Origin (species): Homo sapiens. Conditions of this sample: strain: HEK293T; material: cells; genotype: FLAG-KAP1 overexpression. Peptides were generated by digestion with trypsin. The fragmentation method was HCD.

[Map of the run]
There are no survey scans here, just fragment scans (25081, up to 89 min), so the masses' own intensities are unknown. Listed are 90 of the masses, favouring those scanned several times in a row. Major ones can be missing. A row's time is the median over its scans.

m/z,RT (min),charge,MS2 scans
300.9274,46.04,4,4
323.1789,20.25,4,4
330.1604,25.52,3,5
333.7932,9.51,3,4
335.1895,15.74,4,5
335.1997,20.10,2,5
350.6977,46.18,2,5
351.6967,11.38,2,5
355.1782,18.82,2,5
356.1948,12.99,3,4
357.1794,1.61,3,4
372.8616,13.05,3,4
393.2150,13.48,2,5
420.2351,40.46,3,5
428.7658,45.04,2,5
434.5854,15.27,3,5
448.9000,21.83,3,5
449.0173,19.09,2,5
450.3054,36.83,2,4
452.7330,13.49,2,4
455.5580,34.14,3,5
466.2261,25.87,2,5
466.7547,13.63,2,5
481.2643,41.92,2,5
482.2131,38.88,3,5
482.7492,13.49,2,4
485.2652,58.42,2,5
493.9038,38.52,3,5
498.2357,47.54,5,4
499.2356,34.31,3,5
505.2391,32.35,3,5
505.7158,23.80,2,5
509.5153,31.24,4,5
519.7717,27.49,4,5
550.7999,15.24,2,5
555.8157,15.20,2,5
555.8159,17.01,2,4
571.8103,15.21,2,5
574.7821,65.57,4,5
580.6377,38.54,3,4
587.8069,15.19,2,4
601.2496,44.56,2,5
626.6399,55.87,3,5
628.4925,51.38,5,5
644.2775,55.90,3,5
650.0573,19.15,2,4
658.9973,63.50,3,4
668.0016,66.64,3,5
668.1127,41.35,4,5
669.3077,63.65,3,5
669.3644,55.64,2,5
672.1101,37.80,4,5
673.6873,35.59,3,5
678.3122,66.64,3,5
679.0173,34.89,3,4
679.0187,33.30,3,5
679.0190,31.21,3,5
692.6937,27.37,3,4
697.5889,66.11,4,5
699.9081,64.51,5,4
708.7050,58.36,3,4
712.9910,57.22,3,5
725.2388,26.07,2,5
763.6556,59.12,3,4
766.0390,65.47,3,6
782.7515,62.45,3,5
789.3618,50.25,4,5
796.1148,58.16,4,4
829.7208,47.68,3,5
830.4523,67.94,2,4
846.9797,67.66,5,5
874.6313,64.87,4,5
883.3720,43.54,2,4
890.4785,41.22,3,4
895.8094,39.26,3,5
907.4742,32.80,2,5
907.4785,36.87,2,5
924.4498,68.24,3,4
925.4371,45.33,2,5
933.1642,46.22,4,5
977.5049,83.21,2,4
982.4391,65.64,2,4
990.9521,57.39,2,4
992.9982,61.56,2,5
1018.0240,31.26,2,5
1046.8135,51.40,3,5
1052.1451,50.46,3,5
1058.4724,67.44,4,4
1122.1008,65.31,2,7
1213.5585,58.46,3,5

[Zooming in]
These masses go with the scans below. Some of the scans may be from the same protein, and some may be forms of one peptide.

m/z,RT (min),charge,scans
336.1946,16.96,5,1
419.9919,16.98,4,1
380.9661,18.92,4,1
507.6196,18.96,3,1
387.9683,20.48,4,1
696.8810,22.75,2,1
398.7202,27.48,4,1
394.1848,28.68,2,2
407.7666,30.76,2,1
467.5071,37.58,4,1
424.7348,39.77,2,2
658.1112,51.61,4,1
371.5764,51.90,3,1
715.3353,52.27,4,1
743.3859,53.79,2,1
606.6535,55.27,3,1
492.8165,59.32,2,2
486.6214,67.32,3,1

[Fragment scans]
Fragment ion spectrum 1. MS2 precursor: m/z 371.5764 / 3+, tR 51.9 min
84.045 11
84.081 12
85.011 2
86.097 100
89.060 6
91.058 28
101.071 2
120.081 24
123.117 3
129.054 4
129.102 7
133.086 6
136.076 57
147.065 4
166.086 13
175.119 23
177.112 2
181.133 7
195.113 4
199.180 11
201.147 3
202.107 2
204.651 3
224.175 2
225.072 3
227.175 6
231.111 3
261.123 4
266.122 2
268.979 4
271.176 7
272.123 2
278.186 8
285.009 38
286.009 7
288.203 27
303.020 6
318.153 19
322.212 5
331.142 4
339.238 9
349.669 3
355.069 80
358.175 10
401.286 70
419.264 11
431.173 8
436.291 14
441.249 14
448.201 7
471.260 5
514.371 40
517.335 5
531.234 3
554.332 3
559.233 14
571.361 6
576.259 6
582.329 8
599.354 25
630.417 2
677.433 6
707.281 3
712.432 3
Sequences that fit: {"KLPPYIILR": 0.99}
Protein: Pogo transposable element with KRAB domain (POGK, Q9P215)
Ion assignments:
86.097 immonium L/I
401.286 y3
136.076 immonium Y
514.371 y4
288.203 y2
599.354 b5
175.119 y1
436.291 b4
84.081 immonium K-NH3
419.264 b4-NH3
199.180 internal-II-CO
358.175 internal-PPY
339.238 b3
582.329 b5-NH3
271.176 y2-NH3
571.361 a5
227.175 internal-II
677.433 y5
322.212 b3-NH3
471.260 internal-LPPY
195.113 internal-PP
261.123 internal-PY
712.432 b6
201.147 y3(2+)
224.175 b2-H2O

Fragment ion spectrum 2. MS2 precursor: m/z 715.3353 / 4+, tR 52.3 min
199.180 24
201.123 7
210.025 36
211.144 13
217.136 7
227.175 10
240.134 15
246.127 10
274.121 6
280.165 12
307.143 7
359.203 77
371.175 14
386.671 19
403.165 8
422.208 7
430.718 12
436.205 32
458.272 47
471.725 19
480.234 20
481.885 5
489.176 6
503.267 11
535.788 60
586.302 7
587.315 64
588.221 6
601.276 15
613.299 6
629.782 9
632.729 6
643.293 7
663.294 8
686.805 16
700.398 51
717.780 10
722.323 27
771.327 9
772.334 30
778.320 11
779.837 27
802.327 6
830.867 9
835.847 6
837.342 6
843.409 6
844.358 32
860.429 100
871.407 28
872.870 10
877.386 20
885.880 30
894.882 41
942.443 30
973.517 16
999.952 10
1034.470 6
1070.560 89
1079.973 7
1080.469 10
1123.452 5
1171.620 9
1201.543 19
Sequences that fit: {"RAHDYEVAQMGNADETPIC[Carbamidomethyl]LEVPSR": 0.99}
Protein: Pogo transposable element with KRAB domain (POGK, Q9P215)
Ion assignments:
860.429 y7
1070.560 y9
359.203 y3
587.315 y5
535.788 y9(2+)
700.398 y6
458.272 y4
894.882 b16(2+)
844.358 b15(2+)
436.205 b7(2+)
942.443 b8
772.334 b6
885.880 b16-H2O(2+)
871.407 b7
722.323 b13(2+)
779.837 b14(2+)
480.234 b4
1201.543 b10
471.725 b8(2+)
386.671 b6(2+)
686.805 b12(2+)
973.517 y8
601.276 b10(2+)
371.175 internal-PIC[Carbamidomethyl]
211.144 internal-PI
430.718 y7(2+)
999.952 b18(2+)
246.127 internal-IC[Carbamidomethyl]-CO
1080.469 b19(2+) isotope
629.782 b11(2+)
1171.620 y10
771.327 b14-NH3(2+)
403.165 internal-C[Carbamidomethyl]LE
586.302 y10(2+)
422.208 y7-NH3(2+)
1079.973 b19(2+)
643.293 b5
613.299 internal-PIC[Carbamidomethyl]LE
835.847 b15-NH3(2+)
274.121 internal-IC[Carbamidomethyl]
843.409 y7-NH3
481.885 b13(3+)

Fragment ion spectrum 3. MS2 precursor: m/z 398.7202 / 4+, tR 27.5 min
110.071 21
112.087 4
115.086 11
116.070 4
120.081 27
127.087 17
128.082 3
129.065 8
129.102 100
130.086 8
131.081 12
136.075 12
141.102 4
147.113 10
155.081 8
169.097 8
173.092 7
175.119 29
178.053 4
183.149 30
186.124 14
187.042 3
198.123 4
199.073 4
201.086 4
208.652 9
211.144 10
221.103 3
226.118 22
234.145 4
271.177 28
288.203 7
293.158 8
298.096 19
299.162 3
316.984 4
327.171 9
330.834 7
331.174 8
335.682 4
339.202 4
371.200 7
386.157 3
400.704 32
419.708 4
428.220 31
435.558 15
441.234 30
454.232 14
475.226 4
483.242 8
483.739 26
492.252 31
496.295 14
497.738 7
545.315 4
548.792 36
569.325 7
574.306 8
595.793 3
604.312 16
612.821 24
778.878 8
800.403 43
Sequences that fit: {"VK[Carbamyl]PQLQNAHAMRR": 0.55, "[Carbamyl]-VKPQLQNAHAMRR": 0.30, "something unlisted": 0.15}
Positional isomers that this scan does not fully resolve.
Protein: Pogo transposable element with KRAB domain (POGK, Q9P215)
Ion assignments for the first candidate:
548.792 y9(2+)
428.220 y7(2+)
492.252 y8(2+)
441.234 y11(3+)
175.119 y1
271.177 b2
483.739 y8-NH3(2+)
612.821 y10(2+)
110.071 immonium H
127.087 b2-H2O(2+)
604.312 y10-NH3(2+)
327.171 y5-NH3(2+)
371.200 y6(2+)
339.202 internal-PQL
112.087 immonium R-NH3
335.682 y5(2+)
419.708 y7-NH3(2+)

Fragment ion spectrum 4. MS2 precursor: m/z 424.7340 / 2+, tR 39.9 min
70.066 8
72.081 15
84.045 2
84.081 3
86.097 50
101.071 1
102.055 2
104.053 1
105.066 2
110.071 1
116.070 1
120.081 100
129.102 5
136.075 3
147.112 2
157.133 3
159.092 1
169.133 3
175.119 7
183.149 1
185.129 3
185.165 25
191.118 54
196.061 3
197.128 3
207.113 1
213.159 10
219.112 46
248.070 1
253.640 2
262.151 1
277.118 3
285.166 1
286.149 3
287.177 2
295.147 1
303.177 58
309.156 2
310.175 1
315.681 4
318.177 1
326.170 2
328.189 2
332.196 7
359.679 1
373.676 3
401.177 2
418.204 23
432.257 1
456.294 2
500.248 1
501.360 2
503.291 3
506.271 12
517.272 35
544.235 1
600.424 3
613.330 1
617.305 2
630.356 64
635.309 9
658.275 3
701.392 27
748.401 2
Sequences that fit: {"FALVDQR": 0.99}
Protein: Pogo transposable element with KRAB domain (POGK, Q9P215)
Ion assignments:
120.081 immonium F
630.356 y5
303.177 y2
191.118 a2
86.097 immonium L/I
219.112 b2
517.272 y4
701.392 y6
185.165 internal-LV-CO
418.204 y3
72.081 immonium V
213.159 internal-LV
175.119 y1
332.196 b3
315.681 y5(2+)
157.133 internal-AL-CO
286.149 y2-NH3
185.129 internal-AL
401.177 y3-NH3
328.189 internal-LVD
84.045 immonium Q-NH3
613.330 y5-NH3
285.166 y2-H2O
500.248 y4-NH3
101.071 immonium Q

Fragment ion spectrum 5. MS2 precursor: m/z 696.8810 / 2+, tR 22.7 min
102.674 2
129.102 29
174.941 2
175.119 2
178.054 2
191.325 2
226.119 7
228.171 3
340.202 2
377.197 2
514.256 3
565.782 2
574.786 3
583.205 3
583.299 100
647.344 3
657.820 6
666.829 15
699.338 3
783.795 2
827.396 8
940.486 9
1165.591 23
Sequences that fit: {"VKPQLQNAHAMR": 0.99}
Protein: Pogo transposable element with KRAB domain (POGK, Q9P215)
Ion assignments:
583.299 y10(2+)
1165.591 y10
940.486 y8
827.396 y7
226.119 internal-PQ
574.786 y10-NH3(2+)
699.338 y6
647.344 y11(2+)
514.256 y4
228.171 b2
175.119 y1
377.197 y3

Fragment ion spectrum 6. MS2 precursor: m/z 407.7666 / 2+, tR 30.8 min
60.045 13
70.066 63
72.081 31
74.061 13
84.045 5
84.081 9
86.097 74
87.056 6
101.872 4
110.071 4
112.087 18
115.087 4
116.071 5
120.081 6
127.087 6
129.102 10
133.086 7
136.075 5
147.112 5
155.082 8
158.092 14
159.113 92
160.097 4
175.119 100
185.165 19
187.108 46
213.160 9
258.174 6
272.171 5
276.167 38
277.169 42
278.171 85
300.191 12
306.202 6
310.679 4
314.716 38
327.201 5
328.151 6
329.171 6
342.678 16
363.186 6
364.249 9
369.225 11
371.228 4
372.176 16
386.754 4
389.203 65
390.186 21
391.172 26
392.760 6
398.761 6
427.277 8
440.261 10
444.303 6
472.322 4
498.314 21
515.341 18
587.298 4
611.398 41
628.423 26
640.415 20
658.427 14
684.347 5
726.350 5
Sequences that fit: {"SVLALRR": 0.98}
Protein: Pogo transposable element with KRAB domain (POGK, Q9P215)
Ion assignments:
175.119 y1
159.113 a2
86.097 immonium L/I
187.108 b2
611.398 y5-NH3
314.716 y5(2+)
72.081 immonium V
628.423 y5
498.314 y4-NH3
640.415 b6
185.165 internal-VL-CO
112.087 immonium R-NH3
515.341 y4
158.092 y1-NH3
60.045 a1
300.191 b3
213.160 internal-VL
364.249 y6(2+)
427.277 y3-NH3
258.174 y4(2+)
444.303 y3
398.761 parent-H2O(2+)
306.202 y5-NH3(2+)
371.228 b4

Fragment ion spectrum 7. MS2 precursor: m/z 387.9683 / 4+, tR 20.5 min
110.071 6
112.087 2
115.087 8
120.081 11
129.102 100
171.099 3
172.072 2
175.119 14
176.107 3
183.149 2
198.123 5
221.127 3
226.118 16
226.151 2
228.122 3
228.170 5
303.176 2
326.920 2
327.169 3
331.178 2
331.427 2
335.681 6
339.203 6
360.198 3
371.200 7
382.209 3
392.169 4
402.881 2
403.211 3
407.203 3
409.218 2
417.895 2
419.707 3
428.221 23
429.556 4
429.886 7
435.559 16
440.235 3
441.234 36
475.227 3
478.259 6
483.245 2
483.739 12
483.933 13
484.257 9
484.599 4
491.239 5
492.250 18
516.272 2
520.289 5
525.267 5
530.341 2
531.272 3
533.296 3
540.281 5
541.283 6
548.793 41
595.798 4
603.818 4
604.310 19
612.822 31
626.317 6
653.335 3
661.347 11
Against scan 5, this peptide measures about 156.10 Da heavier. Shared peaks include scan 5's b2 and y1. Shifted by that mass, divided by the ion's charge: that scan's y3 to 533.296 (y4 here), y10(2+) to 661.347 (y11(2+) here).
Sequences that fit: {"VKPQLQNAHAMRR": 0.99}
Protein: Pogo transposable element with KRAB domain (POGK, Q9P215)
Ion assignments:
548.793 y9(2+)
441.234 y11(3+)
612.822 y10(2+)
428.221 y7(2+)
604.310 y10-NH3(2+)
492.250 y8(2+)
226.118 internal-PQ
175.119 y1
483.933 y12(3+)
483.739 y8-NH3(2+)
661.347 y11(2+)
371.200 y6(2+)
339.203 b6-NH3(2+)
335.681 y5(2+)
110.071 immonium H
198.123 internal-PQ-CO
540.281 y9-NH3(2+)
228.170 b2
419.707 y7-NH3(2+)
327.169 y5-NH3(2+)
653.335 y5-NH3
533.296 y4
331.178 y11(4+)
516.272 y4-NH3
331.427 y11(4+) isotope
112.087 immonium R-NH3

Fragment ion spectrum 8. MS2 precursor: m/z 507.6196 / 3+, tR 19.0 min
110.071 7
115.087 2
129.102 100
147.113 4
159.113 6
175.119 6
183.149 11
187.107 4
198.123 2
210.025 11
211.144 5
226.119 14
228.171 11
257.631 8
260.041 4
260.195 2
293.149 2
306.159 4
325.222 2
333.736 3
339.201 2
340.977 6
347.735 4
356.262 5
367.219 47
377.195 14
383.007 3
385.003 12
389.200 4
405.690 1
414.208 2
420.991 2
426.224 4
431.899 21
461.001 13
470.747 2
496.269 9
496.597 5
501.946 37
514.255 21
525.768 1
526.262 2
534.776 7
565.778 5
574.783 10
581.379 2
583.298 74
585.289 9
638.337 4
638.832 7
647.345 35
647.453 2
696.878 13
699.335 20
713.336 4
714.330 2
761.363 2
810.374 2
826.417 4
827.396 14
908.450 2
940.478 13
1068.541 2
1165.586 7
Compared with scan 5, the neutral mass is about 128.09 Da heavier. Recurring here: scan 5's y3, y4, y6, y7, y8, y10, y10(2+) and y11(2+). Moved by the same mass: scan 5's b2 to 356.262 (b3 here).
Sequences that fit: {"KVKPQLQNAHAMR": 0.99}
Protein: Pogo transposable element with KRAB domain (POGK, Q9P215)
Ion assignments:
583.298 y10(2+)
501.946 parent-NH3(3+)
647.345 y11(2+)
514.255 y4
431.899 y11(3+)
699.335 y6
827.396 y7
226.119 internal-PQ
377.195 y3
696.878 y12(2+)
940.478 y8
228.171 b2
574.783 y10-NH3(2+)
585.289 y5
257.631 y4(2+)
110.071 immonium H
1165.586 y10
534.776 y9(2+)
638.832 y11-NH3(2+)
175.119 y1
356.262 b3
211.144 b2-NH3
389.200 y10(3+)
306.159 y2
347.735 b6(2+)
1068.541 y9
414.208 y7(2+)
526.262 y9-NH3(2+)
198.123 internal-PQ-CO
810.374 y7-NH3
339.201 internal-PQL
293.149 y5(2+)
470.747 y8(2+)
325.222 internal-VKP
581.379 b5
405.690 y7-NH3(2+)

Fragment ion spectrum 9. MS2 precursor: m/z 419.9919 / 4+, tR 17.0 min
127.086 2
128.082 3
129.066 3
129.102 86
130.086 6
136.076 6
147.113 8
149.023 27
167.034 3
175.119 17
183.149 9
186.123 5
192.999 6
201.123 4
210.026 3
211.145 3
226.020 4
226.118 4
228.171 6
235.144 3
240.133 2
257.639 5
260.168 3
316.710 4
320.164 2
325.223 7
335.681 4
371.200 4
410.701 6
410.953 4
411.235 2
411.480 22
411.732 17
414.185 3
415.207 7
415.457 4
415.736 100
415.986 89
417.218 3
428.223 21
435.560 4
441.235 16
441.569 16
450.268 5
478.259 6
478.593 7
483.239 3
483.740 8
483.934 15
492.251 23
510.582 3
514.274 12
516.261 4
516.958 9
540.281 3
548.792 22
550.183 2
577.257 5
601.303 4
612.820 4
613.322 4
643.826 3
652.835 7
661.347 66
Relative to scan 7, the neutral mass is about 128.09 Da heavier. Recurring here: scan 7's y6(2+), y7(2+), y8(2+), y9(2+), y10(2+), y11(2+), y11(3+) and y12(3+).
Sequences that fit: {"KVKPQLQNAHAMRR": 0.99}
Protein: Pogo transposable element with KRAB domain (POGK, Q9P215)
Ion assignments:
415.736 parent-NH3(4+)
415.986 parent-NH3(4+) isotope
661.347 y11(2+)
492.251 y8(2+)
548.792 y9(2+)
428.223 y7(2+)
175.119 y1
441.569 y11(3+) isotope
441.235 y11(3+)
483.934 y12(3+)
516.958 y13(3+)
483.740 y8-NH3(2+)
652.835 y11-NH3(2+)
325.223 internal-VKP
228.171 b2
371.200 y6(2+)
613.322 y10(2+) isotope
612.820 y10(2+)
226.118 internal-PQ
335.681 y5(2+)
540.281 y9-NH3(2+)
211.145 b2-NH3

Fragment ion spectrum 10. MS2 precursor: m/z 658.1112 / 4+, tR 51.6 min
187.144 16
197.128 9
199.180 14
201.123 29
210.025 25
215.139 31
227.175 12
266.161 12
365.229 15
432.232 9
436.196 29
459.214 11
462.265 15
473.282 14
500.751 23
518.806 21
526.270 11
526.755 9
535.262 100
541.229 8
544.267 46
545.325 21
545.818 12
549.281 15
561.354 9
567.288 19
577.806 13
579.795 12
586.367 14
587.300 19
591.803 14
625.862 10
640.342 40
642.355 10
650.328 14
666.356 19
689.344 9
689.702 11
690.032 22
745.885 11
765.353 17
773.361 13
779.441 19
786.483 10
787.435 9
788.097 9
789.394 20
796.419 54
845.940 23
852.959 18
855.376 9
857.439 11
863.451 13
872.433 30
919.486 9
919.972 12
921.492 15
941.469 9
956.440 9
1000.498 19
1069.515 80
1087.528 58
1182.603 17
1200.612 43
Sequences that fit: {"HKVPVPQHLPEDLTEKLVTYQR via the M+2 peak": 0.98}
Protein: Pogo transposable element with KRAB domain (POGK, Q9P215)
Ion assignments:
690.032 y17(3+) isotope
518.806 b9(2+)
779.441 y6
567.288 y4
666.356 y5
852.959 y14(2+)
549.281 y4-H2O
365.229 b3
921.492 y15(2+)
462.265 b8(2+)
266.161 b2
689.702 y17(3+)
625.862 y10(2+)
788.097 y20(3+)
787.435 b14-H2O(2+)
561.354 b5

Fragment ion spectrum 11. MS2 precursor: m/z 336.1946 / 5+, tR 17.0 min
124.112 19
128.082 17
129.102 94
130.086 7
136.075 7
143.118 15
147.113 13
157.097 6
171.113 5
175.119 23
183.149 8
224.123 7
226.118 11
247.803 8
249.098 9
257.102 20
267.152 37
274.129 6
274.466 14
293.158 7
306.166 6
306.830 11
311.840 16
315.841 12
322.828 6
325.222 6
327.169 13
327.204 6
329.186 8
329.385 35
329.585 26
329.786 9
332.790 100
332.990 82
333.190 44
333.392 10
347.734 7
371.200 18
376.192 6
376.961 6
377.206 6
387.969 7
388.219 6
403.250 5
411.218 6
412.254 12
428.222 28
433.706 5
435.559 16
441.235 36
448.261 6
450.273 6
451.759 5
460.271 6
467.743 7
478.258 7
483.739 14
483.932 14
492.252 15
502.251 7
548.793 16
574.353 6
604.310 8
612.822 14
The same neutral mass as scan 9, in a different charge state and at about the same time. The peaks in common include scan 9's y1, y6(2+), y7(2+), y8(2+), y9(2+), y10(2+), y11(3+) and y12(3+).
Sequences that fit: {"KVKPQLQNAHAMRR": 0.99}
Protein: Pogo transposable element with KRAB domain (POGK, Q9P215)
Ion assignments:
332.790 parent-NH3(5+)
332.990 parent-NH3(5+) isotope
333.190 parent-NH3(5+) 2nd isotope
267.152 y4(2+)
441.235 y11(3+)
428.222 y7(2+)
175.119 y1
371.200 y6(2+)
548.793 y9(2+)
492.252 y8(2+)
483.932 y12(3+)
612.822 y10(2+)
483.739 y8-NH3(2+)
327.169 y5-NH3(2+)
333.392 parent-NH3(5+) 3rd isotope
604.310 y10-NH3(2+)
247.803 y6(3+)
224.123 y5(3+)
347.734 b6(2+)
460.271 b8-NH3(2+)
325.222 internal-VKP
403.250 b7-NH3(2+)

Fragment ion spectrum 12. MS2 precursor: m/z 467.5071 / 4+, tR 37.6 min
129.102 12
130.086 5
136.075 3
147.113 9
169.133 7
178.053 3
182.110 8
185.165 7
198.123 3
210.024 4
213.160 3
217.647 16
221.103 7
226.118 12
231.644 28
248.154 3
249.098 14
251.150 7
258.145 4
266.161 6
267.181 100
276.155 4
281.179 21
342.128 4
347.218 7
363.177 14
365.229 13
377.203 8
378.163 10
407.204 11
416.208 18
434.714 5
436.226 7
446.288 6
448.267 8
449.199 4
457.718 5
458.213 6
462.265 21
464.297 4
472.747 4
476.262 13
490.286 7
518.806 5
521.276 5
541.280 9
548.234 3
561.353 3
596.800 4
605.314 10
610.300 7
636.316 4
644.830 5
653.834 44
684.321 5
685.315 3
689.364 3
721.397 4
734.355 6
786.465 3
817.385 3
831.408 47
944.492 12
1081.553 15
Sequences that fit: {"HKVPVPQHLPEDLTEK": 0.99}
Protein: Pogo transposable element with KRAB domain (POGK, Q9P215)
Ion assignments:
831.408 y7
653.834 y11(2+)
231.644 b4(2+)
281.179 b5(2+)
462.265 b8(2+)
416.208 y7(2+)
1081.553 y9
363.177 internal-PQH
365.229 b3
476.262 internal-PQHL
226.118 internal-PQ
129.102 y1-H2O
944.492 y8
407.204 y7-H2O(2+)
605.314 y5
147.113 y1
541.280 y9(2+)
377.203 y3
347.218 b3-H2O
490.286 y4
436.226 y11(3+)
251.150 internal-HL
266.161 b2
734.355 y6
518.806 b9(2+)
644.830 y11-H2O(2+)
130.086 y1-NH3
472.747 y8(2+)
596.800 y10-NH3(2+)
276.155 y2
342.128 internal-PED
258.145 y2-H2O
198.123 internal-PQ-CO
561.353 b5
786.465 b7
689.364 b12(2+)

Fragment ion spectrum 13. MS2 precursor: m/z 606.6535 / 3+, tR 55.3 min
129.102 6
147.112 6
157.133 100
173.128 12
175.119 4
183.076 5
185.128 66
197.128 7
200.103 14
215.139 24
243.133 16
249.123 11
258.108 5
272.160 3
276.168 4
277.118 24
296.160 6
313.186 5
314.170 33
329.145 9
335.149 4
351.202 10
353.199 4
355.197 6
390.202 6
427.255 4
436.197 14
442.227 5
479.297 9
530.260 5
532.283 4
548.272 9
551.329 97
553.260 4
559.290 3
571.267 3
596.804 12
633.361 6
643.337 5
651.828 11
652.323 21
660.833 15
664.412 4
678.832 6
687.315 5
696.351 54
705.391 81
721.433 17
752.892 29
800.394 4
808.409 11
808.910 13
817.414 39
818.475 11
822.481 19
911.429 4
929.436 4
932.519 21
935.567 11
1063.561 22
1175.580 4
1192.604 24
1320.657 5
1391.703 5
Sequences that fit: {"ALEIAQEMNIPEKGFK": 0.99}
Protein: Pogo transposable element with KRAB domain (POGK, Q9P215)
Ion assignments:
157.133 a2
705.391 y6
185.128 b2
696.351 y12(2+)
817.414 y14(2+)
314.170 b3
752.892 y13(2+)
215.139 internal-LE-CO
1192.604 y10
1063.561 y9
932.519 y8
652.323 y11-NH3(2+)
243.133 internal-LE
660.833 y11(2+)
200.103 internal-AQ
808.910 y14-H2O(2+) isotope
596.804 y10(2+)
651.828 y11-H2O(2+)
818.475 y7
808.409 y14-H2O(2+)
351.202 y3
329.145 internal-AQE
479.297 y4
129.102 y1-H2O
147.112 y1
355.197 internal-PEK
296.160 b3-H2O
313.186 internal-IAQ
1391.703 y12
258.108 internal-QE
1320.657 y11
442.227 internal-EIAQ
532.283 y9(2+)
276.168 y2-H2O
427.255 b4
353.199 y6(2+)
1175.580 y10-NH3
559.290 internal-PEKGF

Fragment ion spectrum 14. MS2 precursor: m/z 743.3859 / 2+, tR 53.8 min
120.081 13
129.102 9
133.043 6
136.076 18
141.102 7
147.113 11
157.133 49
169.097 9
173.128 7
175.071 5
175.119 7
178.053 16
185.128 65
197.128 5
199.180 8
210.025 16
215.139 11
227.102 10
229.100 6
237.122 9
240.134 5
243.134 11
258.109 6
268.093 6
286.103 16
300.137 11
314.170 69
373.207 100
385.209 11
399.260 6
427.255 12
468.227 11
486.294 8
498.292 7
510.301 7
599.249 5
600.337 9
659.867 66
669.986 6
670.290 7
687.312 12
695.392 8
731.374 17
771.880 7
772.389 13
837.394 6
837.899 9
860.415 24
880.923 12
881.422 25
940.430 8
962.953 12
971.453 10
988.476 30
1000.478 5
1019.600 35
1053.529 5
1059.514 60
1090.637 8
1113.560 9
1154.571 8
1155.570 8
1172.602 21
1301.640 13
Compared with scan 13, this peptide measures about 332.18 Da lighter. The peaks in common include scan 13's b2, b3, b4 and y1. Shifted by that mass: scan 13's y6 to 373.207 (y3 here), y7 to 486.294 (y4 here), y8 to 600.337 (y5 here), y9 to 731.374 (y6 here), y10 to 860.415 (y7 here).
Sequences that fit: {"ALEIAQEMNIPEK": 0.99}
Protein: Pogo transposable element with KRAB domain (POGK, Q9P215)
Ion assignments:
373.207 y3
314.170 b3
185.128 b2
1059.514 y9
157.133 a2
988.476 y8
860.415 y7
1172.602 y10
731.374 y6
1301.640 y11
427.255 b4
243.134 internal-LE
147.113 y1
215.139 internal-LE-CO
971.453 y8-NH3
227.102 internal-PE
1113.560 b10
600.337 y5
129.102 y1-H2O
486.294 y4
1155.570 y10-NH3
498.292 b5
399.260 a4
258.109 internal-QE
1000.478 b9

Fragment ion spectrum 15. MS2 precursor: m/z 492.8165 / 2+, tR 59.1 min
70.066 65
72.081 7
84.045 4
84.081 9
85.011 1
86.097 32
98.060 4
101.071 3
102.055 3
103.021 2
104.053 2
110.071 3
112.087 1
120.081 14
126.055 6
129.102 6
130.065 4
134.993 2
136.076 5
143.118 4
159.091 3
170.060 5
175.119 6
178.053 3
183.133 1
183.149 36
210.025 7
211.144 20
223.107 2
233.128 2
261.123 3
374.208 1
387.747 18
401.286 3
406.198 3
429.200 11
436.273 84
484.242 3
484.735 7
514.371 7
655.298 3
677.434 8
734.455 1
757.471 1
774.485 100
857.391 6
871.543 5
Compared with scan 1, this peptide measures about 128.09 Da lighter. The peaks in common include scan 1's y1, y3, y4 and y5. Moved by the same mass: scan 1's b3 to 211.144 (b2 here).
Sequences that fit: {"LPPYIILR": 0.99}
Protein: Pogo transposable element with KRAB domain (POGK, Q9P215)
Ion assignments:
774.485 y6
436.273 y7(2+)
70.066 immonium P
183.149 a2
86.097 immonium L/I
211.144 b2
387.747 y6(2+)
677.434 y5
514.371 y4
175.119 y1
871.543 y7
136.076 immonium Y
261.123 internal-PY
401.286 y3
233.128 internal-PY-CO
374.208 internal-PYI
112.087 immonium R-NH3

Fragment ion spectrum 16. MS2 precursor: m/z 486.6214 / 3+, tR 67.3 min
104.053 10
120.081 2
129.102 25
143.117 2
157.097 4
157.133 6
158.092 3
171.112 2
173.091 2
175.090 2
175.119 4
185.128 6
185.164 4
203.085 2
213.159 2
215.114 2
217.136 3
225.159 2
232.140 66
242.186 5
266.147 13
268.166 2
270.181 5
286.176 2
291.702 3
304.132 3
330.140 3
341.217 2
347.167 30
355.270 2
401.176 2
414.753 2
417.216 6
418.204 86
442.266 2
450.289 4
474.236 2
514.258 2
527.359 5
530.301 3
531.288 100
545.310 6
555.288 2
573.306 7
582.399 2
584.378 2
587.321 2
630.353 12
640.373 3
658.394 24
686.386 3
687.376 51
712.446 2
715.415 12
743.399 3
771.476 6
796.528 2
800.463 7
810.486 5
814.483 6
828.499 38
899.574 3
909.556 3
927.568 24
Sequences that fit: {"LKITAMLGVLADGR": 0.95}
Protein: Pogo transposable element with KRAB domain (POGK, Q9P215)
Ion assignments:
531.288 y5
418.204 y4
232.140 y2
687.376 y7
828.499 b8
347.167 y3
129.102 internal-GV-CO
927.568 b9
658.394 b6
266.147 y5(2+)
630.353 y6
104.053 immonium M
800.463 y8
417.216 internal-ITAM
771.476 b7
157.133 internal-LA-CO
185.128 internal-LA
242.186 b2
527.359 b5
270.181 internal-LGV
810.486 b8-H2O
185.164 internal-VL-CO
157.097 internal-GV
175.119 y1
330.140 y3-NH3
158.092 y1-NH3
304.132 internal-TAM
909.556 b9-H2O
899.574 a9
215.114 y2-NH3
355.270 b3
514.258 y5-NH3
171.112 internal-LG
213.159 internal-VL
203.085 internal-AM
401.176 y4-NH3
286.176 internal-ITA
173.091 internal-TA
268.166 internal-ITA-H2O
414.753 b8(2+)
175.090 internal-AM-CO
143.117 internal-LG-CO
225.159 b2-NH3
341.217 internal-GVLA

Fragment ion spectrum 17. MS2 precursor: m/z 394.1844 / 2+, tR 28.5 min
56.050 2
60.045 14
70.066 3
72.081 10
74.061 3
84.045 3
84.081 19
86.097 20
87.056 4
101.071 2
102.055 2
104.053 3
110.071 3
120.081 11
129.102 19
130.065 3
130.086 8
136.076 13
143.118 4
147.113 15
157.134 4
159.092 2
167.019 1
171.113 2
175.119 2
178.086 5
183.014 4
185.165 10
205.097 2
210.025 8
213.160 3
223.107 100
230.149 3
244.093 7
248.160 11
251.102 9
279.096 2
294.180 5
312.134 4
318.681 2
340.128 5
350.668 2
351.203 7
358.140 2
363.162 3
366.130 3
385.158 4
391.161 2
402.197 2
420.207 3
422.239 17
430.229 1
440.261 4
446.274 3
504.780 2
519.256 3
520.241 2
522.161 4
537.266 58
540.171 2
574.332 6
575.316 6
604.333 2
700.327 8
Sequences that fit: {"SYDAGFK": 0.99}
Protein: Pogo transposable element with KRAB domain (POGK, Q9P215)
Ion assignments:
223.107 a2
537.266 y5
84.081 immonium K-NH3
129.102 y1-H2O
422.239 y4
147.113 y1
60.045 a1
136.076 immonium Y
120.081 immonium F
251.102 b2
700.327 y6
130.086 y1-NH3
351.203 y3
244.093 internal-DAG
294.180 y2
366.130 b3
519.256 y5-H2O
391.161 internal-DAGF
279.096 internal-YD
205.097 internal-GF
520.241 y5-NH3
350.668 y6(2+)

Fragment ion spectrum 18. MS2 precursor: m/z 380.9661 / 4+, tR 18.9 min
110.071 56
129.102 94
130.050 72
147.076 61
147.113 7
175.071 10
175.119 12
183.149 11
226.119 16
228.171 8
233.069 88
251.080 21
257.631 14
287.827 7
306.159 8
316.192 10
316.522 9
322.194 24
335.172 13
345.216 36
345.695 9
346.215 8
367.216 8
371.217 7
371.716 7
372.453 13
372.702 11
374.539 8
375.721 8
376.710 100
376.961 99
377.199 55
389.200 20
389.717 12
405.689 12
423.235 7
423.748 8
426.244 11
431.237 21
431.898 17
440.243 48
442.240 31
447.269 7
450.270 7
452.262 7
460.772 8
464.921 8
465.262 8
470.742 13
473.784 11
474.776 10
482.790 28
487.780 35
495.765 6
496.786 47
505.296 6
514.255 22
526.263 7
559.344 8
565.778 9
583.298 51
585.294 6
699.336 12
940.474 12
Same neutral mass as scan 8, at another charge and at about the same time. The peaks in common include that scan's y4(2+), y5, y6, y8, y8(2+), y10(2+), y10(3+) and y11(3+).
Sequences that fit: {"KVKPQLQNAHAMR": 0.99}
Protein: Pogo transposable element with KRAB domain (POGK, Q9P215)
Ion assignments:
376.710 parent-NH3(4+)
376.961 parent-NH3(4+) isotope
110.071 immonium H
377.199 y3
583.298 y10(2+)
514.255 y4
389.200 y10(3+)
431.898 y11(3+)
257.631 y4(2+)
470.742 y8(2+)
175.119 y1
699.336 y6
940.474 y8
405.689 y7-NH3(2+)
228.171 b2
306.159 y2
464.921 y12(3+)
526.263 y9-NH3(2+)
585.294 y5

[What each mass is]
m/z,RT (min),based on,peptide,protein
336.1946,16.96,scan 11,KVKPQLQNAHAMRR,POGK
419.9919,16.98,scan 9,KVKPQLQNAHAMRR,POGK
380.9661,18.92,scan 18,KVKPQLQNAHAMR,POGK
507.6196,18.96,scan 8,KVKPQLQNAHAMR,POGK
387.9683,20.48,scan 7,VKPQLQNAHAMRR,POGK
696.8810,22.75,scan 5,VKPQLQNAHAMR,POGK
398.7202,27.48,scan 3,VK[Carbamyl]PQLQNAHAMRR (site uncertain),POGK
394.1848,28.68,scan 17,SYDAGFK,POGK
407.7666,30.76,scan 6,SVLALRR,POGK
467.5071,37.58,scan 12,HKVPVPQHLPEDLTEK,POGK
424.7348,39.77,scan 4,FALVDQR,POGK
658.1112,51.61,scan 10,HKVPVPQHLPEDLTEKLVTYQR via the M+2 peak,POGK
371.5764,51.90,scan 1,KLPPYIILR,POGK
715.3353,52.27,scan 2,RAHDYEVAQMGNADETPIC[Carbamidomethyl]LEVPSR,POGK
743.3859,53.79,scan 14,ALEIAQEMNIPEK,POGK
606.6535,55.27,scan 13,ALEIAQEMNIPEKGFK,POGK
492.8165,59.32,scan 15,LPPYIILR,POGK
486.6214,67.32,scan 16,LKITAMLGVLADGR,POGK

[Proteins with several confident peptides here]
- Scans 1, 2, 3, 4, 5, 6, 7, 8, 9, 10, 11, 12, 13, 14, 15, 16, 17 and 18: 15 peptides of Pogo transposable element with KRAB domain (POGK, Q9P215). These scans cover residues 199-205, 236-249, 259-265, 289-304, 323-375 and 396-418 of its 609 residues.